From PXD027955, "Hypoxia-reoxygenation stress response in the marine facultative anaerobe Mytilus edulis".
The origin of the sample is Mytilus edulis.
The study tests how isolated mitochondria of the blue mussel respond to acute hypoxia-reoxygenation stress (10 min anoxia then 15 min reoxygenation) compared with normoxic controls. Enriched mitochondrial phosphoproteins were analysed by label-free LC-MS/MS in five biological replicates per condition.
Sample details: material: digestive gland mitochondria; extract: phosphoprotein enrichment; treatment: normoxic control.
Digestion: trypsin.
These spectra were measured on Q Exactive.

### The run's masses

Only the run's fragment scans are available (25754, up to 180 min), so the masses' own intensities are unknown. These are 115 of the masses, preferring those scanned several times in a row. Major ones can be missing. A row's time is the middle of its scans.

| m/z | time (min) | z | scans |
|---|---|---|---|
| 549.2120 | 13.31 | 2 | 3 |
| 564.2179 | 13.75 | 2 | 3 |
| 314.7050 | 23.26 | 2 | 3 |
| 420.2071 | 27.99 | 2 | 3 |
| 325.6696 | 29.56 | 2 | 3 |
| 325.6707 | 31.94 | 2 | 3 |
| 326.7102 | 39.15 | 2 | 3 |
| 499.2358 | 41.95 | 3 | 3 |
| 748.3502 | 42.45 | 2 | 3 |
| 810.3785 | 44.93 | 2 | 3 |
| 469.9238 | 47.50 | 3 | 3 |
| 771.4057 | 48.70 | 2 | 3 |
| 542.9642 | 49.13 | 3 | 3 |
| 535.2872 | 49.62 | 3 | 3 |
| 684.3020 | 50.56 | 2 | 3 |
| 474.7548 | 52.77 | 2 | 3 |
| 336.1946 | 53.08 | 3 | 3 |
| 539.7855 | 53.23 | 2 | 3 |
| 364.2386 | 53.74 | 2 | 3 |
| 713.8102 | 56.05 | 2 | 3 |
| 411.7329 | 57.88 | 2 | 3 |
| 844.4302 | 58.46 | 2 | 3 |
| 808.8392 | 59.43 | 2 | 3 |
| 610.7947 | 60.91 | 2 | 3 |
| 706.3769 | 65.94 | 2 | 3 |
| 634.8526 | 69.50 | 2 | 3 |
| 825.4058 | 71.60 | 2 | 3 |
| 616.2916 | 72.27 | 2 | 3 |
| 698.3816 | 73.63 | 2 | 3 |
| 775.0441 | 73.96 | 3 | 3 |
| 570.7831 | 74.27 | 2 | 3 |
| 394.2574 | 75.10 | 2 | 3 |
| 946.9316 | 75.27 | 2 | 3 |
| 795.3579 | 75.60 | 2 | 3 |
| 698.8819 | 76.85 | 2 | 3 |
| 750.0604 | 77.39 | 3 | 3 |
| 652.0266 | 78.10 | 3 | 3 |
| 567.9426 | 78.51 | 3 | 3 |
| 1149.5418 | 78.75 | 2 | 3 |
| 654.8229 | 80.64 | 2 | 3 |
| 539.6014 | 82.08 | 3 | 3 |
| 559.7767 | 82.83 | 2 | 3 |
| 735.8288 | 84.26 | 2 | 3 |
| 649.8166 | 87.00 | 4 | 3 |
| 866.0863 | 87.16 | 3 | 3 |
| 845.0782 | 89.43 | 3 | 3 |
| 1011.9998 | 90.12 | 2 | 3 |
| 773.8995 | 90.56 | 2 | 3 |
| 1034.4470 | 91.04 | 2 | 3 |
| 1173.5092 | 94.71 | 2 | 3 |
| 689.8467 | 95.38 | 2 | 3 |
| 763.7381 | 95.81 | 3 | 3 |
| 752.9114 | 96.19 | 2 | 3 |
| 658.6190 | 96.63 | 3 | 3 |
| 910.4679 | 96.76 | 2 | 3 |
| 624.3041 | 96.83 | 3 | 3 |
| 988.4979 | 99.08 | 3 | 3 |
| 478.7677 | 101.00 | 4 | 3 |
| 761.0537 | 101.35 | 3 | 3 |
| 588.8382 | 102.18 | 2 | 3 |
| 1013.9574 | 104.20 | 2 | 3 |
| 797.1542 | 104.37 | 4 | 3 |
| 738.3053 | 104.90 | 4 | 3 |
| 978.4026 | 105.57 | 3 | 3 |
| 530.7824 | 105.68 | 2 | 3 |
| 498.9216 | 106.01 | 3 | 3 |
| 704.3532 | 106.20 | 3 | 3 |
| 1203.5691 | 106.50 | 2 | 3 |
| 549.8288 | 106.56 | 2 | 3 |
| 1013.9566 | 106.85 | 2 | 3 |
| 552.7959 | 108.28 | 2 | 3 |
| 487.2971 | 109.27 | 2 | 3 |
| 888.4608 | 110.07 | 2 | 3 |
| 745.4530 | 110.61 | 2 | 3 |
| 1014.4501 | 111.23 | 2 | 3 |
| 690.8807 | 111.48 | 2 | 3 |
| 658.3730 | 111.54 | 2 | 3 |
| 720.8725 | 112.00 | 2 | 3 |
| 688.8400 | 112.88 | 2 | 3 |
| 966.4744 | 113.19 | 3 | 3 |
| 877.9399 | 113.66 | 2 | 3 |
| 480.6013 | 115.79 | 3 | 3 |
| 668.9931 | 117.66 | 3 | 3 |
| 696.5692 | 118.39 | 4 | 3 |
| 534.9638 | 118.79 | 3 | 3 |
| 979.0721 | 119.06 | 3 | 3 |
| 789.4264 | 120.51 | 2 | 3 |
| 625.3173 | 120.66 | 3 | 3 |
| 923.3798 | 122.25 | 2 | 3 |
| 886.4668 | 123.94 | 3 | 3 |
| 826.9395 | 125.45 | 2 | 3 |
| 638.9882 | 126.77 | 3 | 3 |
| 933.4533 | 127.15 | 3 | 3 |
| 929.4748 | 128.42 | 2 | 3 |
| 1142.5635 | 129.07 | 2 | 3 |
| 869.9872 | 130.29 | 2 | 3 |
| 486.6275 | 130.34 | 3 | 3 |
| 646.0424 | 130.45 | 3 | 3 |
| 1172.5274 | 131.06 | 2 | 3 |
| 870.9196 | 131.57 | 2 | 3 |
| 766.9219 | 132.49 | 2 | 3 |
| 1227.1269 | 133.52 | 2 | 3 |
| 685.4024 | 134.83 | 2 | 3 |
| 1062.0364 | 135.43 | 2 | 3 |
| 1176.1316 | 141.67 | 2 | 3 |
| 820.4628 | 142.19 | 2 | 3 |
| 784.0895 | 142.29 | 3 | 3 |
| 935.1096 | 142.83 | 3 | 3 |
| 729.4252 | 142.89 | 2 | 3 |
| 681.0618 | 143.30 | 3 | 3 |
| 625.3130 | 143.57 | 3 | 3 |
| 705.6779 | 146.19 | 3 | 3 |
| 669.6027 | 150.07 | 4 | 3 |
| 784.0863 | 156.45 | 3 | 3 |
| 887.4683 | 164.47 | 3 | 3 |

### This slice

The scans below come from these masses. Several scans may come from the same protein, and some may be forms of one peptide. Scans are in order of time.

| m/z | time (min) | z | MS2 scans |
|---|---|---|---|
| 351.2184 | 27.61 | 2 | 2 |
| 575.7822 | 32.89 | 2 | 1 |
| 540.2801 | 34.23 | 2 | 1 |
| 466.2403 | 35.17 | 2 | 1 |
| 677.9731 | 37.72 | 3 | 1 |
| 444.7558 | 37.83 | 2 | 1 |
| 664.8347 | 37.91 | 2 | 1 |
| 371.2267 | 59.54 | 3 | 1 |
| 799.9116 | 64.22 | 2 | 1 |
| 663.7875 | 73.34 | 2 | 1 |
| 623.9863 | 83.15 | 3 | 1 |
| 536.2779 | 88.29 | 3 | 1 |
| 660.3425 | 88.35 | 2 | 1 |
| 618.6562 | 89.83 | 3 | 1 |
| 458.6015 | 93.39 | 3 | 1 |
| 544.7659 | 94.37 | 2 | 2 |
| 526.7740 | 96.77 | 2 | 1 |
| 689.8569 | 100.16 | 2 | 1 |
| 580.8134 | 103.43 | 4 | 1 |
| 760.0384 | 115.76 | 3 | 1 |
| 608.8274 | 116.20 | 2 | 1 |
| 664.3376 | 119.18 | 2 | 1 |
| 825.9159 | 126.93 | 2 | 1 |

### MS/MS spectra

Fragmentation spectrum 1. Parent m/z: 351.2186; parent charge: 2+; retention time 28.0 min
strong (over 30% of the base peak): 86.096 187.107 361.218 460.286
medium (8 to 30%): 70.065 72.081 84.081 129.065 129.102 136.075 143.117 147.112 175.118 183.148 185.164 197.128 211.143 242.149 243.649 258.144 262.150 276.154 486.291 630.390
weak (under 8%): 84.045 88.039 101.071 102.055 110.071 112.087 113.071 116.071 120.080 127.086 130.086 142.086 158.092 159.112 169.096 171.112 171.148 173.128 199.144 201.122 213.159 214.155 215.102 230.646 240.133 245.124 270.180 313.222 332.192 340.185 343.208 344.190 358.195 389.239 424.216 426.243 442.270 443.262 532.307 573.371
Proposed peptide: AGLVVSR
Assignment confidence: high
Protein: MTCH (MEDL_12121, A0A8S3QQS7)
Peaks accounted for:
immonium L/I: 86.10
internal-VS: 187.11
y4: 460.29
y3: 361.22
immonium V: 72.08
internal-GL-CO: 143.12
y1: 175.12
y6: 630.39
b3: 242.15
internal-LV-CO: 185.16
y2: 262.15
b2: 129.07
y2-NH3: 245.12
y5: 573.37
a2: 101.07
internal-GL: 171.11
internal-VS-H2O: 169.10
y1-NH3: 158.09
internal-LV: 213.16
y3-NH3: 344.19
internal-VV-CO: 171.15
internal-GLV: 270.18
y3-H2O: 343.21
internal-VS-CO: 159.11
immonium R-NH3: 112.09
internal-VV: 199.14
y4-NH3: 443.26
a3: 214.16
y4^2+: 230.65

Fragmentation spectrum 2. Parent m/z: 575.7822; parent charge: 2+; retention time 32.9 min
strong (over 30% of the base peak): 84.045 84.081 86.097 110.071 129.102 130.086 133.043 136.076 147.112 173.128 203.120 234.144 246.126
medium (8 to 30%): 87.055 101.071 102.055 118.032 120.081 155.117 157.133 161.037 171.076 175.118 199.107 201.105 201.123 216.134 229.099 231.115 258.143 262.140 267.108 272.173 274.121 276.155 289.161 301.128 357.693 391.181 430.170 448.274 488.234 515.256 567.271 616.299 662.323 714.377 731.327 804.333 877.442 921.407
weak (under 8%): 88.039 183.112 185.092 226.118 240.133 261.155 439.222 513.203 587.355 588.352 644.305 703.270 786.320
Proposed peptide: C[+57.0215]LYHETLSK
Assignment confidence: high
Protein: B30.2/SPRY domain-containing protein (MEDL_60654, A0A8S3UXC0)
Peaks accounted for:
y1-H2O: 129.10
a2: 246.13
immonium K-NH3: 84.08
immonium L/I: 86.10
internal-LS-CO: 173.13
y1: 147.11
y1-NH3: 130.09
immonium H: 110.07
immonium Y: 136.08
a1: 133.04
immonium E-H2O: 84.05
y2: 234.14
y6: 714.38
y7: 877.44
b2: 274.12
immonium E: 102.06
internal-YH: 301.13
b6: 804.33
y2-H2O: 216.13
y4: 448.27
internal-LS: 201.12
p-NH3^2+: 567.27
internal-YHE: 430.17
internal-HE: 267.11
y6^2+: 357.69
y5^2+: 289.16
y7^2+: 439.22
b6-H2O: 786.32
internal-LS-H2O: 183.11

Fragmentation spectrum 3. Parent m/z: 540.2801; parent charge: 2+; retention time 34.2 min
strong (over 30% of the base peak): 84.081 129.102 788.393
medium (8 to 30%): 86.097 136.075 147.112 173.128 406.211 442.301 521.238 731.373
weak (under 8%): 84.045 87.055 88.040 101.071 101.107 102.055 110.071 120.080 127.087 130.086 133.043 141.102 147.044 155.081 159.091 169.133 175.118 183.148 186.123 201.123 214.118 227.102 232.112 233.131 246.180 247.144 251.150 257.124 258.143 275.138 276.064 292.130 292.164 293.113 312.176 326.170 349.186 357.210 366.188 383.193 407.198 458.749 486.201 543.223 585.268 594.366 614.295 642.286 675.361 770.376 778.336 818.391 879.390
Proposed peptide: YKGPIDC[+57.0215]VK
Assignment confidence: high
Protein: Citrate transport protein (MEDL_48288, A0A8S3TWG4)
Peaks accounted for:
y1-H2O: 129.10
y7: 788.39
immonium K-NH3: 84.08
immonium L/I: 86.10
immonium Y: 136.08
y1: 147.11
y6: 731.37
y4: 521.24
y3: 406.21
y1-NH3: 130.09
y8^2+: 458.75
b2: 292.16
internal-GPID: 383.19
y6^2+: 366.19
b2-NH3: 275.14
internal-PID: 326.17
immonium C(cam): 133.04
immonium D: 88.04
immonium K: 101.11
y2: 246.18
internal-PIDC[+57.0215]: 486.20
b3: 349.19
internal-PIDC[+57.0215]V: 585.27

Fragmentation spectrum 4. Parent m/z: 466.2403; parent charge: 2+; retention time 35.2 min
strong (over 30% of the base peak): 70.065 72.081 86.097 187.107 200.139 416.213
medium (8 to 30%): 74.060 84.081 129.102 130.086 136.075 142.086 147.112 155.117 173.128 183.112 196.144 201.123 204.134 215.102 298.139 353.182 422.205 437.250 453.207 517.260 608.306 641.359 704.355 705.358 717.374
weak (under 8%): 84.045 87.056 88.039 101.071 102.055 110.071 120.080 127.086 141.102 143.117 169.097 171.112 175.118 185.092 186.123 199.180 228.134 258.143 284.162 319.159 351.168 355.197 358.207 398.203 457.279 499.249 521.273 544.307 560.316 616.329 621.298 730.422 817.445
Proposed peptide: DVTVTPDGK
Assignment confidence: high
Protein: B30.2/SPRY domain-containing protein (MEDL_60654, A0A8S3UXC0)
Peaks accounted for:
a2: 187.11
immonium V: 72.08
y4: 416.21
immonium P: 70.07
y5: 517.26
y2: 204.13
y1-H2O: 129.10
immonium K-NH3: 84.08
y7: 717.37
b2: 215.10
y1: 147.11
y1-NH3: 130.09
immonium T: 74.06
b3-H2O: 298.14
a1: 88.04
y4-H2O: 398.20
y5-H2O: 499.25
y3: 319.16
y6: 616.33
y2-H2O: 186.12

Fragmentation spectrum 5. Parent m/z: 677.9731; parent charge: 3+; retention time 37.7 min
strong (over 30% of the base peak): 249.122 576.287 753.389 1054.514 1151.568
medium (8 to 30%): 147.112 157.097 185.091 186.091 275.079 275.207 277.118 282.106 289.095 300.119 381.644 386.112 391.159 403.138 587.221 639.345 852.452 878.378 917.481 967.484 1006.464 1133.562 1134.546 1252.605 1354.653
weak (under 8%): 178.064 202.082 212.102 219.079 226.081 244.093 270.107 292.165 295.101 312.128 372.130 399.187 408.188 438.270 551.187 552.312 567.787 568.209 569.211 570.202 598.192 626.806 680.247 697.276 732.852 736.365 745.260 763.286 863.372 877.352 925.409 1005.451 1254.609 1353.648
Proposed peptide: FENC[+57.0215]QTTPSDVNSNYKK
Assignment confidence: high
Protein: Tetraspanin (MEDL_37698, A0A8S3SXV7)
Peaks accounted for:
y10: 1151.57
a2: 249.12
y6: 753.39
y9: 1054.51
y10^2+: 576.29
b2: 277.12
y7: 852.45
internal-PSD: 300.12
y8: 967.48
y10-NH3: 1134.55
y5: 639.35
b3: 391.16
internal-NC[+57.0215]: 275.08
internal-PSD-H2O: 282.11
y12 isotope: 1354.65
internal-NC[+57.0215]Q: 403.14
y2: 275.21
y10-H2O: 1133.56
y11: 1252.61
y1: 147.11
internal-PS: 185.09
internal-PS-CO: 157.10
internal-C[+57.0215]Q: 289.10
y12: 1353.65
y3: 438.27
y11^2+: 626.81
y4: 552.31
internal-YK: 292.17
b4: 551.19
internal-PSDV: 399.19
y6-NH3: 736.37
internal-NS: 202.08
internal-EN-H2O: 226.08
internal-EN: 244.09
y13-NH3^2+: 732.85

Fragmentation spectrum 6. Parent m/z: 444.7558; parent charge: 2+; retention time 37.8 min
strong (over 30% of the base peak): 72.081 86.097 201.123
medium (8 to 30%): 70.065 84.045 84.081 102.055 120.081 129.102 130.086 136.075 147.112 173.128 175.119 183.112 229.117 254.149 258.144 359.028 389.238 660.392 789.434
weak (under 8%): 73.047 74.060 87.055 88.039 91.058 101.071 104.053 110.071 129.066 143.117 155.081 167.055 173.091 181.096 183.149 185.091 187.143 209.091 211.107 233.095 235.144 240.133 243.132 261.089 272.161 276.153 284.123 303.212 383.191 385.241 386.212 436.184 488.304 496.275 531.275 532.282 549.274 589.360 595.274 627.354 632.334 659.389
Proposed peptide: VEATVLEK
Assignment confidence: high
Protein: Large ribosomal subunit protein bL21m (MEDL_16550, A0A8S3QZS1)
Peaks accounted for:
immonium V: 72.08
a2: 201.12
immonium L/I: 86.10
y1-H2O: 129.10
y6: 660.39
b2: 229.12
y1: 147.11
immonium K-NH3: 84.08
immonium E: 102.06
immonium E-H2O: 84.05
y3: 389.24
y2-H2O: 258.14
y1-NH3: 130.09
y7: 789.43
y2: 276.15
immonium T: 74.06
y5: 589.36
b4-H2O: 383.19
internal-LE: 243.13
y4: 488.30
a3: 272.16
internal-AT: 173.09
y7-H2O^2+: 386.21
internal-ATVL: 385.24
b2-H2O: 211.11
internal-AT-H2O: 155.08

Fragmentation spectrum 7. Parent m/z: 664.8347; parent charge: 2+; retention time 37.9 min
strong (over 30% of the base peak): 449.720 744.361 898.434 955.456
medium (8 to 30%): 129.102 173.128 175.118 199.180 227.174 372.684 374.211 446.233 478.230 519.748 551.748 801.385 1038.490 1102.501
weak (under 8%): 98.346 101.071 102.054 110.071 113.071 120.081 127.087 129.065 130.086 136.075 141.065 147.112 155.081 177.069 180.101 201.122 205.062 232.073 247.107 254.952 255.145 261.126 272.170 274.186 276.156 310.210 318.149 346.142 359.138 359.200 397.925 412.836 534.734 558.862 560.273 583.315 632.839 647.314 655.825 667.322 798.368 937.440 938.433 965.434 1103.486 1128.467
Proposed peptide: LLM[+15.9949]GPGPSNSSPR
Assignment confidence: high
Protein: AGXT (MEDL_35638, A0A8S3SLZ8)
Peaks accounted for:
y10: 955.46
y9: 898.43
y7: 744.36
y9^2+: 449.72
a2: 199.18
y8: 801.39
b2: 227.17
y11-CH4SO: 1038.49
y11: 1102.50
y4: 446.23
y10^2+: 478.23
b3: 374.21
y11^2+: 551.75
y1: 175.12
y11-CH4SO^2+: 519.75
y7^2+: 372.68
y2: 272.17
internal-M[+15.9949]G: 205.06
b3-CH4SO: 310.21
y5: 560.27
internal-LM[+15.9949]: 261.13
y6: 647.31
internal-GP-CO: 127.09
internal-M[+15.9949]G-CO: 177.07
y10-NH3: 938.43
y3: 359.20
internal-LM[+15.9949]G: 318.15
internal-GP: 155.08
internal-M[+15.9949]GPG: 359.14
p-H2O^2+: 655.83
y2-NH3: 255.15
y10-H2O: 937.44

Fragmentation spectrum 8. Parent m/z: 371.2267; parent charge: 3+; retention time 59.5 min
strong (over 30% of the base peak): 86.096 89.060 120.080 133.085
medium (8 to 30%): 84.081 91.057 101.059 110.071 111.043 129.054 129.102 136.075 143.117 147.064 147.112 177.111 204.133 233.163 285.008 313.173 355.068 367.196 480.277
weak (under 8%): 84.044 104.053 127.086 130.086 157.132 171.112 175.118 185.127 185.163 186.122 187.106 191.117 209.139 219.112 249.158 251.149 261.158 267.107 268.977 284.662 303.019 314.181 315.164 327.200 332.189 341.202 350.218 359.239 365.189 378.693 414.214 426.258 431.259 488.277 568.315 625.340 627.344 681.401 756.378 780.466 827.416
Proposed peptide: LFAVIHVQGK
Assignment confidence: high
Protein: Large ribosomal subunit protein bL21m (MEDL_16550, A0A8S3QZS1)
Peaks accounted for:
immonium L/I: 86.10
immonium F: 120.08
a2: 233.16
y2: 204.13
immonium K-NH3: 84.08
y1-H2O: 129.10
immonium H: 110.07
y1: 147.11
b2: 261.16
y5: 568.32
y1-NH3: 130.09
y5^2+: 284.66
b4: 431.26
b6: 681.40
b6^2+: 341.20
y3: 332.19
internal-VIH: 350.22
y2-H2O: 186.12
immonium Q-NH3: 84.04
b3-H2O: 314.18
y3-NH3: 315.16
b7: 780.47
y8^2+: 426.26
y2-NH3: 187.11
internal-HVQ: 365.19

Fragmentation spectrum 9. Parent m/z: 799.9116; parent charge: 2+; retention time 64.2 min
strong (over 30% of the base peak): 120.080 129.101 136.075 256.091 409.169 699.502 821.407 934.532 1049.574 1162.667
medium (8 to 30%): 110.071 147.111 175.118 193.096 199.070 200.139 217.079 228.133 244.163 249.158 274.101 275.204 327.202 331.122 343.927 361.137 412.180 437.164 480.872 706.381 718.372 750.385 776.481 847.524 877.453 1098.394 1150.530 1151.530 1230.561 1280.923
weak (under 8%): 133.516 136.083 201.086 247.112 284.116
Proposed peptide: DTGYIDSASTTVIKK
Assignment confidence: fairly high
Protein: E3 ubiquitin-protein ligase (MEDL_45704, A0A8S3TH29)
Peaks accounted for:
y10: 1049.57
y11: 1162.67
y1-H2O: 129.10
immonium Y: 136.08
b3-H2O: 256.09
a4: 409.17
b2-H2O: 199.07
b3: 274.10
b4: 437.16
y7: 776.48
y8: 847.52
y2: 275.20
b2: 217.08
y1: 147.11

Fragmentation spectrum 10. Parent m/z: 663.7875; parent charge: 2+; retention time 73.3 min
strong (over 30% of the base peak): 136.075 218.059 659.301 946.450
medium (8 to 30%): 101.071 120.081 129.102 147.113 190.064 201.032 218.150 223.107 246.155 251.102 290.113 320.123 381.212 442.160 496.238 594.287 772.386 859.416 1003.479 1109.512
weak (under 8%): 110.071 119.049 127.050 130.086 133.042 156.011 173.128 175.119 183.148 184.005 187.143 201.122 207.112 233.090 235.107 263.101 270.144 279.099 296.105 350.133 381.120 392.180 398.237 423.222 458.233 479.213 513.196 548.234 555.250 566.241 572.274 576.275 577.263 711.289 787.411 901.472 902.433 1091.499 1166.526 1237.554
Proposed peptide: GC[+57.0215]YSSIYDYAK
Assignment confidence: high
Protein: Tetraspanin (MEDL_37698, A0A8S3SXV7)
Peaks accounted for:
immonium Y: 136.08
b2: 218.06
y8: 946.45
y5: 659.30
y9: 1109.51
y1-H2O: 129.10
y3: 381.21
a2: 190.06
y7: 859.42
y4: 496.24
y2: 218.15
y1: 147.11
y6: 772.39
internal-YS: 251.10
internal-YDY: 442.16
internal-YS-CO: 223.11
y1-NH3: 130.09
y4-NH3: 479.21
internal-IYD: 392.18
internal-YA-CO: 207.11
internal-YA: 235.11
internal-DYA: 350.13
y2-NH3: 201.12
internal-YDYA: 513.20
internal-YS-H2O: 233.09
immonium C(cam): 133.04
b3: 381.12
y9-H2O: 1091.50
Likely also present: KYTNSPPIFDSYAYTDSKNPDAR [z=4] - y1 175.12, y2 246.16, y4 458.23, y5 572.27, b5 594.29, b8 901.47, y8 902.43, y9 1003.48

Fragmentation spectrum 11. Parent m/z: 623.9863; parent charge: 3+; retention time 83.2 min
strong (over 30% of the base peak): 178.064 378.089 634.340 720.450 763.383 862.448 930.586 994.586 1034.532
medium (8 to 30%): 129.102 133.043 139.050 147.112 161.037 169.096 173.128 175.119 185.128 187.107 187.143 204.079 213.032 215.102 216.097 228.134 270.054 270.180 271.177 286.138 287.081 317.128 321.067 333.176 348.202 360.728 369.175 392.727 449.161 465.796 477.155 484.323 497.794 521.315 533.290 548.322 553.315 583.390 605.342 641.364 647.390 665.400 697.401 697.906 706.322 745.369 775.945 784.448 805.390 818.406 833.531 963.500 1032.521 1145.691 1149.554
Proposed peptide: C[+57.0215]C[+57.0215]GVLASQPLHVIM[+15.9949]IR
Assignment confidence: high
Protein: MTCH (MEDL_12121, A0A8S3QQS7)
Peaks accounted for:
y8-CH4SO: 930.59
y8: 994.59
b3: 378.09
y6-CH4SO: 720.45
y6: 784.45
y5: 647.39
y8^2+: 497.79
y5-CH4SO: 583.39
y4-CH4SO: 484.32
b2: 321.07
y4: 548.32
y6^2+: 392.73
a1: 133.04
a4: 449.16
internal-C[+57.0215]GV: 317.13
y1: 175.12
b4: 477.16
internal-GVL: 270.18
y9-NH3^2+: 553.32
y8-CH4SO^2+: 465.80
y10^2+: 605.34
y12^2+: 697.40
y7-CH4SO: 833.53
y2-NH3: 271.18
y6-CH4SO^2+: 360.73
internal-PLH: 348.20
y12-CH4SO^2+: 665.40
Likely also present: VDATVETSLGEK [z=2] - y1 147.11, b2 215.10, b3 286.14, y3 333.18, y5 533.29, y6 634.34, y7 763.38, y8 862.45, y9 963.50, y10 1034.53, y11 1149.55

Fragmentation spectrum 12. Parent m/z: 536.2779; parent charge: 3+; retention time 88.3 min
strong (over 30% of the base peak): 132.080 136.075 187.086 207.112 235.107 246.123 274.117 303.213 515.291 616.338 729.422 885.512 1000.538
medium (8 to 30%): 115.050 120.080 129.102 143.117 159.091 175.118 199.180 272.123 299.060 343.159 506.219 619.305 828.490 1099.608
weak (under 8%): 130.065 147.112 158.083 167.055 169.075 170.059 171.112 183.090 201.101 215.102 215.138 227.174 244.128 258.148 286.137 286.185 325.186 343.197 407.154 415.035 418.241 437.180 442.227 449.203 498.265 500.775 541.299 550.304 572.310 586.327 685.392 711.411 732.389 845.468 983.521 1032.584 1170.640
Proposed peptide: SWYAVDGVLTPDKR
Assignment confidence: high
Protein: Citrate transport protein (MEDL_48288, A0A8S3TWG4)
Peaks accounted for:
y2: 303.21
a2: 246.12
y6: 729.42
y9: 1000.54
immonium Y: 136.08
b2: 274.12
y5: 616.34
y8: 885.51
internal-YA: 235.11
y4: 515.29
internal-YA-CO: 207.11
y1: 175.12
internal-VDG: 272.12
immonium W: 159.09
y10: 1099.61
internal-AV-CO: 143.12
y7: 828.49
internal-AVDG: 343.16
y4-NH3: 498.27
y10^2+: 550.30
y9^2+: 500.78
internal-AV: 171.11
y4^2+: 258.15
b3: 437.18
internal-YAVD: 449.20
internal-TPDK: 442.23
internal-DK: 244.13
y6-H2O: 711.41
y2-NH3: 286.19
internal-LT: 215.14
y11: 1170.64
y10-H2O^2+: 541.30
y3: 418.24
internal-VD: 215.10
internal-AVD: 286.14

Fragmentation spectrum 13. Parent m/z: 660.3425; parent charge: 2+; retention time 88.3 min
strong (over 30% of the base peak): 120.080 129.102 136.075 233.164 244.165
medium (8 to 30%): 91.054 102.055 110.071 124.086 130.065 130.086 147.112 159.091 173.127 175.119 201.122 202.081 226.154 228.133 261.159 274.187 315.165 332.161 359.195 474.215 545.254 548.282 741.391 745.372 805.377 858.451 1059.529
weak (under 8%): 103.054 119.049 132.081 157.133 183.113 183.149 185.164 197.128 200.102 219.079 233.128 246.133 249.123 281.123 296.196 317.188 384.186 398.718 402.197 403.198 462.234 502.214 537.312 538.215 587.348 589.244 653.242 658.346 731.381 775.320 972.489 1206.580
Proposed peptide: LFSNLSLADDPK
Assignment confidence: high
Protein: Glutamate carboxypeptidase 2 (MEDL_12148, A0A8S3QRK2)
Peaks accounted for:
immonium F: 120.08
y2: 244.17
a2: 233.16
y1-H2O: 129.10
y7: 745.37
y1: 147.11
y10: 1059.53
y1-NH3: 130.09
b2: 261.16
internal-SN: 202.08
y5: 545.25
y2-H2O: 226.15
internal-NL: 228.13
internal-LS-CO: 173.13
y8: 858.45
y4: 474.22
internal-LS: 201.12
y3: 359.20
internal-SNL: 315.17
y6: 658.35
internal-LS-H2O: 183.11
internal-SNLS: 402.20
y9: 972.49
b4: 462.23
y11: 1206.58

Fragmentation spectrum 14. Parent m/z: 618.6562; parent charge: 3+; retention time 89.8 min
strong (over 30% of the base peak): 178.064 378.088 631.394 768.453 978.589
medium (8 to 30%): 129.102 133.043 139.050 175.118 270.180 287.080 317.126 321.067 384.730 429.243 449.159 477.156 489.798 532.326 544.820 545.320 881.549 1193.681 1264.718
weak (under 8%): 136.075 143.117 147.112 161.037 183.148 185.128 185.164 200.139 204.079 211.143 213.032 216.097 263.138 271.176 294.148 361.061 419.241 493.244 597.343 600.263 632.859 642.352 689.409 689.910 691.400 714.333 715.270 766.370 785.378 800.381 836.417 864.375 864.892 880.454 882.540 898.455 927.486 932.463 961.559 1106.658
Compared with scan 11, this peptide measures about 15.99 Da lighter. Shared peaks include scan 11's b2, b3, b4 and y1. Shifted by that mass, divided by the ion's charge: scan 11's y4 to 532.33, y5 to 631.39, y6 to 768.45, y6^2+ to 384.73, y8 to 978.59.
Proposed peptide: C[+57.0215]C[+57.0215]GVLASQPLHVIMIR
Assignment confidence: high
Protein: MTCH (MEDL_12121, A0A8S3QQS7)
Peaks accounted for:
y8: 978.59
y6: 768.45
b3: 378.09
y5: 631.39
y4: 532.33
y10: 1193.68
y6^2+: 384.73
b2: 321.07
y8^2+: 489.80
y1: 175.12
a1: 133.04
y11: 1264.72
a4: 449.16
internal-GVL: 270.18
internal-C[+57.0215]GV: 317.13
b4: 477.16
y12^2+ isotope: 689.91
internal-SQ: 216.10
internal-LA: 185.13
internal-PL-CO: 183.15
y12^2+: 689.41
y11^2+: 632.86
y8-NH3: 961.56
y3: 419.24
y2-NH3: 271.18
y10^2+: 597.34
internal-PL: 211.14

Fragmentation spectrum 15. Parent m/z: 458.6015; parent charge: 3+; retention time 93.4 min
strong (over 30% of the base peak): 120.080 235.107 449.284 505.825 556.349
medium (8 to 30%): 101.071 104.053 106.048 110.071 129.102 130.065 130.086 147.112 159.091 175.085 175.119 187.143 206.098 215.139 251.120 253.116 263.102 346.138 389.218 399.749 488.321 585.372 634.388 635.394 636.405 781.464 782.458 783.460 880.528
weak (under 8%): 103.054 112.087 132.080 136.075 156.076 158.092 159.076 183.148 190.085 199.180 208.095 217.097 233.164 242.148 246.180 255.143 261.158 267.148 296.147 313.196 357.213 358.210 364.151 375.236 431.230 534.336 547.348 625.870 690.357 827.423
Proposed peptide: DFTLVGRPILSR
Assignment confidence: high
Protein: Large ribosomal subunit protein bL21m (MEDL_16550, A0A8S3QZS1)
Peaks accounted for:
immonium F: 120.08
a2: 235.11
y10^2+: 556.35
y8^2+: 449.28
y9^2+: 505.83
internal-TL-CO: 187.14
y5: 585.37
y7^2+: 399.75
y1: 175.12
y7-NH3: 781.46
y8-NH3: 880.53
internal-TL: 215.14
b2: 263.10
b3-H2O: 346.14
y4: 488.32
y1-NH3: 158.09
y10-H2O^2+: 547.35
y3: 375.24
y3-NH3: 358.21
immonium R-NH3: 112.09
b3: 364.15
internal-VGR: 313.20

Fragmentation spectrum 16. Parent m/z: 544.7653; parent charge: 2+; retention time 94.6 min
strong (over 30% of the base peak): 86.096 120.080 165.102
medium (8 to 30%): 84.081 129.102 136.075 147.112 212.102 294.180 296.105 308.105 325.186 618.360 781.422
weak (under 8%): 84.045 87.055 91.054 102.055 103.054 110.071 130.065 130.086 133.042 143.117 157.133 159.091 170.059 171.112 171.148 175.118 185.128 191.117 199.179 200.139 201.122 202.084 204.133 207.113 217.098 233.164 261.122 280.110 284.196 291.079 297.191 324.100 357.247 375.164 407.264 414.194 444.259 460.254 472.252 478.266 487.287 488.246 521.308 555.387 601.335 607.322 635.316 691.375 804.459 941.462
Proposed peptide: FC[+57.0215]YPNIFK
Assignment confidence: high
Protein: MTCH (MEDL_12121, A0A8S3QQS7)
Peaks accounted for:
immonium F: 120.08
immonium L/I: 86.10
y5: 618.36
internal-PN: 212.10
immonium Y: 136.08
internal-PNI: 325.19
y6: 781.42
b2: 308.11
immonium K-NH3: 84.08
y1: 147.11
y1-H2O: 129.10
internal-C[+57.0215]Y-CO: 296.11
y2: 294.18
internal-YPN: 375.16
a2: 280.11
y1-NH3: 130.09
internal-YPNI: 488.25
internal-PNIF: 472.25
y3: 407.26
immonium N: 87.06
internal-YP: 261.12
immonium C(cam): 133.04
internal-C[+57.0215]Y: 324.10
y4: 521.31
y5-NH3: 601.34
Likely also present: VALIGFPSVGK [z=2] - b2 171.11, y2 204.13, b3 284.20, y5 487.29, y7 691.38, y8 804.46

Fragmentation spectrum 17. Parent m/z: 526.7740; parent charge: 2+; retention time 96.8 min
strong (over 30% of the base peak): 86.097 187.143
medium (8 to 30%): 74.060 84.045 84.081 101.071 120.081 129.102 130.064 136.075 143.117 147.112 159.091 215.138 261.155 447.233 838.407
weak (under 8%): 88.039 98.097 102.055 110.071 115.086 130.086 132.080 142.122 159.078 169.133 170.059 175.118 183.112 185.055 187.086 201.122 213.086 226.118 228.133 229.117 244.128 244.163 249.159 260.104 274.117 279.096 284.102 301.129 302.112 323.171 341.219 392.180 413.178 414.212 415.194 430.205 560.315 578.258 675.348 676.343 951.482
Proposed peptide: TLYDIWNK
Assignment confidence: high
Protein: Glutamate carboxypeptidase 2 (MEDL_12148, A0A8S3QRK2)
Peaks accounted for:
a2: 187.14
immonium L/I: 86.10
immonium W: 159.09
y1-H2O: 129.10
immonium K-NH3: 84.08
immonium Y: 136.08
y6: 838.41
y2: 261.16
b2: 215.14
y3: 447.23
y1: 147.11
a1: 74.06
internal-LYD: 392.18
y4: 560.32
y5: 675.35
internal-YD: 279.10
y1-NH3: 130.09
internal-DI-CO: 201.12
immonium D: 88.04
y2-NH3: 244.13
internal-WN: 301.13
y3-NH3: 430.21
internal-DIW: 415.19
internal-YDIW: 578.26
y7: 951.48
internal-IWN: 414.21
internal-DI: 229.12

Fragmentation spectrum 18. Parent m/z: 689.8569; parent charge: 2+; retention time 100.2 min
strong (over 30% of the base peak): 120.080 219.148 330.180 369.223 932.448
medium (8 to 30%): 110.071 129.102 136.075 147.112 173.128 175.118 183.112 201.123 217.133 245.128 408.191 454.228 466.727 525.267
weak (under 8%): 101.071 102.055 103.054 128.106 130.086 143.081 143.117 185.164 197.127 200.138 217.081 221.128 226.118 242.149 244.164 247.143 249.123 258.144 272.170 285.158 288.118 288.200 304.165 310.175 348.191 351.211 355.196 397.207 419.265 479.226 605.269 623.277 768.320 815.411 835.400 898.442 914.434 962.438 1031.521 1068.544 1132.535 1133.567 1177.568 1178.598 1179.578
Proposed peptide: VTFVPFYAGSYK
Assignment confidence: high
Protein: B30.2/SPRY domain-containing protein (MEDL_60654, A0A8S3UXC0)
Peaks accounted for:
immonium F: 120.08
y8: 932.45
b3-H2O: 330.18
internal-FV-CO: 219.15
a2: 173.13
b2-H2O: 183.11
immonium Y: 136.08
b2: 201.12
y1-H2O: 129.10
y5: 525.27
internal-PF-CO: 217.13
internal-PF: 245.13
y1: 147.11
y4: 454.23
internal-PFY: 408.19
y8^2+: 466.73
internal-FV: 247.14
y7: 835.40
internal-TF-CO: 221.13
y9: 1031.52
b3: 348.19
internal-TF: 249.12
y1-NH3: 130.09
internal-PFYA: 479.23
internal-PFYAGS: 623.28
y2: 310.18
y3: 397.21
y8-H2O: 914.43
internal-VP: 197.13

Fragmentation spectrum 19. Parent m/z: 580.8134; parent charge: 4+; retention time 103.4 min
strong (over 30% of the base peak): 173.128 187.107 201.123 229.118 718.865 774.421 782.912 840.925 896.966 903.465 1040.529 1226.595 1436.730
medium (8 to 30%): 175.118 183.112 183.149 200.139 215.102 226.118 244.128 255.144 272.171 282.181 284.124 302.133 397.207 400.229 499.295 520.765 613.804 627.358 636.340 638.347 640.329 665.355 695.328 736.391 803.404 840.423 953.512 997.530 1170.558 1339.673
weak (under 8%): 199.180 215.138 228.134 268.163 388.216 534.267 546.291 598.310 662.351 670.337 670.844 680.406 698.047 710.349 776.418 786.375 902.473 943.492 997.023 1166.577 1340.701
Proposed peptide: LDVSILDKPLGEHEFQVQPR
Assignment confidence: high
Protein: B30.2/SPRY domain-containing protein (MEDL_60654, A0A8S3UXC0)
Peaks accounted for:
y12^2+: 718.87
y6: 774.42
y7: 903.47
internal-VS: 187.11
y12: 1436.73
a2: 201.12
y15^2+: 896.97
y8: 1040.53
y14^2+ isotope: 840.93
y10: 1226.60
b2: 229.12
y13^2+: 782.91
y5: 627.36
y14^2+: 840.42
y2: 272.17
internal-QV-CO: 200.14
y4: 499.30
b4-H2O: 397.21
internal-DVS-H2O: 284.12
internal-QP: 226.12
y10^2+: 613.80
y1: 175.12
y8^2+: 520.77
internal-DK: 244.13
internal-DVS: 302.13
internal-DV: 215.10
y3: 400.23
y16^2+: 953.51
y11: 1339.67
y19^3+: 736.39
y2-NH3: 255.14
y15^3+: 598.31
internal-QV: 228.13
y11^2+ isotope: 670.84
y12-NH3^2+: 710.35
y11^2+: 670.34
internal-PLGEH: 534.27
y17^2+: 997.02
internal-PLG: 268.16
b16-H2O^2+: 902.47
y18^3+: 698.05

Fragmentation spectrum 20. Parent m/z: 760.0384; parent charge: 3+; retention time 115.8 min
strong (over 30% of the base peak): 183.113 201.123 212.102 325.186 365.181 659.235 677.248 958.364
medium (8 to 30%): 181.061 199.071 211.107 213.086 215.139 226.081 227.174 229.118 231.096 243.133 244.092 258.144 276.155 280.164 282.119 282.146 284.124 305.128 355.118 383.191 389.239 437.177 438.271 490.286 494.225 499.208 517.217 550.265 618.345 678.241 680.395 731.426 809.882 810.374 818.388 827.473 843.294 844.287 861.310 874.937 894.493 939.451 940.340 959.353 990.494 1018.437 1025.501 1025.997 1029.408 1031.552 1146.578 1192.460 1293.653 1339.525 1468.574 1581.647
Proposed peptide: EVATEINNNFDHYIQTLEK
Assignment confidence: high
Protein: B30.2/SPRY domain-containing protein (MEDL_60654, A0A8S3UXC0)
Peaks accounted for:
a2: 201.12
y8: 1031.55
y2-H2O: 258.14
y13^2+: 818.39
b2: 229.12
y7: 894.49
y4: 490.29
y6: 731.43
y14^2+: 874.94
y5: 618.35
y2: 276.16
y9: 1146.58
y17^2+ isotope: 1026.00
y10: 1293.65
b2-H2O: 211.11
b4-H2O: 383.19
y3: 389.24
y13-NH3^2+: 809.88
b3-H2O: 282.15
y15^2+: 939.45
y17^2+: 1025.50

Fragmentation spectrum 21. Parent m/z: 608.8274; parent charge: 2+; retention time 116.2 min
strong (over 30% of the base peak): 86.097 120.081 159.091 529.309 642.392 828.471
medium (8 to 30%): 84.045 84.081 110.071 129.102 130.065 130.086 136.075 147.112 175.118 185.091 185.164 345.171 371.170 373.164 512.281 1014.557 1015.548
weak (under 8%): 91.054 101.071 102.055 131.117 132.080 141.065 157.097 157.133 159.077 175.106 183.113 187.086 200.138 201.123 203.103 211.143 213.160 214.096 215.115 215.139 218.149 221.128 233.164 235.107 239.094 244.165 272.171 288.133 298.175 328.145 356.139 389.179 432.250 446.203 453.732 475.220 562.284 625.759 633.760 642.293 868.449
Proposed peptide: no confident match

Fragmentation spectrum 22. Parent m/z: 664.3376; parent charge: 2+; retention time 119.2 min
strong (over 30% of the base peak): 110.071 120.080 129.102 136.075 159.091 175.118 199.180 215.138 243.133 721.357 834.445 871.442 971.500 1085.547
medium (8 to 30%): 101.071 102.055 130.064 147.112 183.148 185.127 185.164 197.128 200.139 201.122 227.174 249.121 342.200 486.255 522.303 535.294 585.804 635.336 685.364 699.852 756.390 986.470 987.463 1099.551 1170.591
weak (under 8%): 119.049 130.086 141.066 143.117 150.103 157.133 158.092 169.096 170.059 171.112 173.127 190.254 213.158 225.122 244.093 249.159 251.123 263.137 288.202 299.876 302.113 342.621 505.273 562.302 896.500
Proposed peptide: EIVDWYYAIR
Assignment confidence: high
Protein: ADP-ribosylation factor GTPase-activating protein AGD12,Probable ADP-ribosylation factor GTPase-activating protein AGD13 (MEDL_34579, A0A8S3ST70)
Peaks accounted for:
a2: 215.14
y1: 175.12
b2: 243.13
immonium Y: 136.08
y8: 1085.55
y6: 871.44
immonium W: 159.09
y5: 685.36
a1: 102.06
y7: 986.47
y4: 522.30
b3: 342.20
y1-NH3: 158.09
y4-NH3: 505.27
b2-H2O: 225.12
y2: 288.20

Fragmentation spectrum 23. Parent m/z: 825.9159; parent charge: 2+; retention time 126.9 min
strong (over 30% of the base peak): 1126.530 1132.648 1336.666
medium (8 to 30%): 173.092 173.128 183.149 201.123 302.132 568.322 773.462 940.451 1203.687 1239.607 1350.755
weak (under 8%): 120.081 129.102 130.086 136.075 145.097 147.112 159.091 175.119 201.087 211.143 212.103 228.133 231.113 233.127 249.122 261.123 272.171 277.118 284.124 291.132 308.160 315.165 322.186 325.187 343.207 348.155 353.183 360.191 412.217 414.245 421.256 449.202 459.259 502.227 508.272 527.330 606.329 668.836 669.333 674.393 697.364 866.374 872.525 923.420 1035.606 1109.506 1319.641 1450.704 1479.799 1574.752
Proposed peptide: SLNPLWNEEFVFR
Assignment confidence: high
Protein: E3 ubiquitin-protein ligase (MEDL_45704, A0A8S3TH29)
Peaks accounted for:
y8: 1126.53
y10: 1336.67
y7: 940.45
a2: 173.13
y9: 1239.61
b2: 201.12
internal-PL-CO: 183.15
y4: 568.32
y5: 697.36
immonium F: 120.08
internal-PL: 211.14
b3: 315.17
y1: 175.12
y2: 322.19
immonium W: 159.09
y10^2+ isotope: 669.33
internal-LNP: 325.19
y10^2+: 668.84
y11: 1450.70
y8-NH3: 1109.51
y7-NH3: 923.42
internal-EF-CO: 249.12
internal-EF: 277.12
b5-NH3: 508.27
y3: 421.26
internal-NP: 212.10
b4: 412.22
internal-LN: 228.13
y10-NH3: 1319.64
Likely also present: TAEFAPYVVFIAAPR [z=2] - b2 173.09, y2 272.17, b3 302.13, y3 343.21, y4 414.25, b4 449.20, y5 527.33, y6 674.39, y7 773.46, y10 1132.65, y11 1203.69, y12 1350.76, y13 1479.80

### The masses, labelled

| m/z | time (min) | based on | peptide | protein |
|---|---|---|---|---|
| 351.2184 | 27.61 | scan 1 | AGLVVSR | MTCH (A0A8S3QQS7) |
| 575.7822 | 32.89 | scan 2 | C[+57.0215]LYHETLSK | B30.2/SPRY domain-containing protein (A0A8S3UXC0) |
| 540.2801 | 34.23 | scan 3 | YKGPIDC[+57.0215]VK | Citrate transport protein (A0A8S3TWG4) |
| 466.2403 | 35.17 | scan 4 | DVTVTPDGK | B30.2/SPRY domain-containing protein (A0A8S3UXC0) |
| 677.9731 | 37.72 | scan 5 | FENC[+57.0215]QTTPSDVNSNYKK | Tetraspanin (A0A8S3SXV7) |
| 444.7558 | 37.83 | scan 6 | VEATVLEK | Large ribosomal subunit protein bL21m (A0A8S3QZS1) |
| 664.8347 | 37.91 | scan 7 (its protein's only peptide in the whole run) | LLM[+15.9949]GPGPSNSSPR | AGXT (A0A8S3SLZ8) (rests on one peptide) |
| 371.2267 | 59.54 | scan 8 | LFAVIHVQGK | Large ribosomal subunit protein bL21m (A0A8S3QZS1) |
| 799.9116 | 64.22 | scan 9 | DTGYIDSASTTVIKK | E3 ubiquitin-protein ligase (A0A8S3TH29) |
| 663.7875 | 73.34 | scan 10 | GC[+57.0215]YSSIYDYAK | Tetraspanin (A0A8S3SXV7) |
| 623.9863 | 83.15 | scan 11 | C[+57.0215]C[+57.0215]GVLASQPLHVIM[+15.9949]IR | MTCH (A0A8S3QQS7) |
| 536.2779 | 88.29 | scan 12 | SWYAVDGVLTPDKR | Citrate transport protein (A0A8S3TWG4) |
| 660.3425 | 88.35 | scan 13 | LFSNLSLADDPK | Glutamate carboxypeptidase 2 (A0A8S3QRK2) |
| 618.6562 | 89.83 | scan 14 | C[+57.0215]C[+57.0215]GVLASQPLHVIMIR | MTCH (A0A8S3QQS7) |
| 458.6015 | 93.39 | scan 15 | DFTLVGRPILSR | Large ribosomal subunit protein bL21m (A0A8S3QZS1) |
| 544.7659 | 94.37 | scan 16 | FC[+57.0215]YPNIFK | MTCH (A0A8S3QQS7) |
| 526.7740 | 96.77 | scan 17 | TLYDIWNK | Glutamate carboxypeptidase 2 (A0A8S3QRK2) |
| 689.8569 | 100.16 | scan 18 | VTFVPFYAGSYK | B30.2/SPRY domain-containing protein (A0A8S3UXC0) |
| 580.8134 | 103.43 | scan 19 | LDVSILDKPLGEHEFQVQPR | B30.2/SPRY domain-containing protein (A0A8S3UXC0) |
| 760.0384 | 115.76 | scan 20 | EVATEINNNFDHYIQTLEK | B30.2/SPRY domain-containing protein (A0A8S3UXC0) |
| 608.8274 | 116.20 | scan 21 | unassigned | - |
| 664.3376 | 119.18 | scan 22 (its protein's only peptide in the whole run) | EIVDWYYAIR | ADP-ribosylation factor GTPase-activating protein AGD12,Probable ADP-ribosylation factor GTPase-activating protein AGD13 (A0A8S3ST70) (rests on one peptide) |
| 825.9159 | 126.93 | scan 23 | SLNPLWNEEFVFR | E3 ubiquitin-protein ligase (A0A8S3TH29) |

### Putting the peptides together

- Scans 1, 11, 14 and 16: 3 peptides of MTCH (MEDL_12121, A0A8S3QQS7). These scans cover residues 48-55, 132-147 and 244-250 of its 303 residues.
- Scans 2, 4, 18, 19 and 20: 5 peptides of B30.2/SPRY domain-containing protein (MEDL_60654, A0A8S3UXC0). These scans cover residues 35-53, 228-259, 290-298 and 401-409 of its 478 residues.
- Scans 3 and 12: 2 peptides of Citrate transport protein (MEDL_48288, A0A8S3TWG4). These scans cover residues 39-47 and 85-98 of its 285 residues.
- Scans 5 and 10: 2 peptides of Tetraspanin (MEDL_37698, A0A8S3SXV7). These scans cover residues 209-236 of its 273 residues.
- Scans 6, 8 and 15: 3 peptides of Large ribosomal subunit protein bL21m (MEDL_16550, A0A8S3QZS1). These scans cover residues 101-110, 146-157 and 162-169 of its 212 residues.
- Scans 9 and 23: 2 peptides of E3 ubiquitin-protein ligase (MEDL_45704, A0A8S3TH29). These scans cover residues 57-84 of its 841 residues.
- Scans 13 and 17: 2 peptides of Glutamate carboxypeptidase 2 (MEDL_12148, A0A8S3QRK2). These scans cover residues 43-54 and 541-548 of its 795 residues.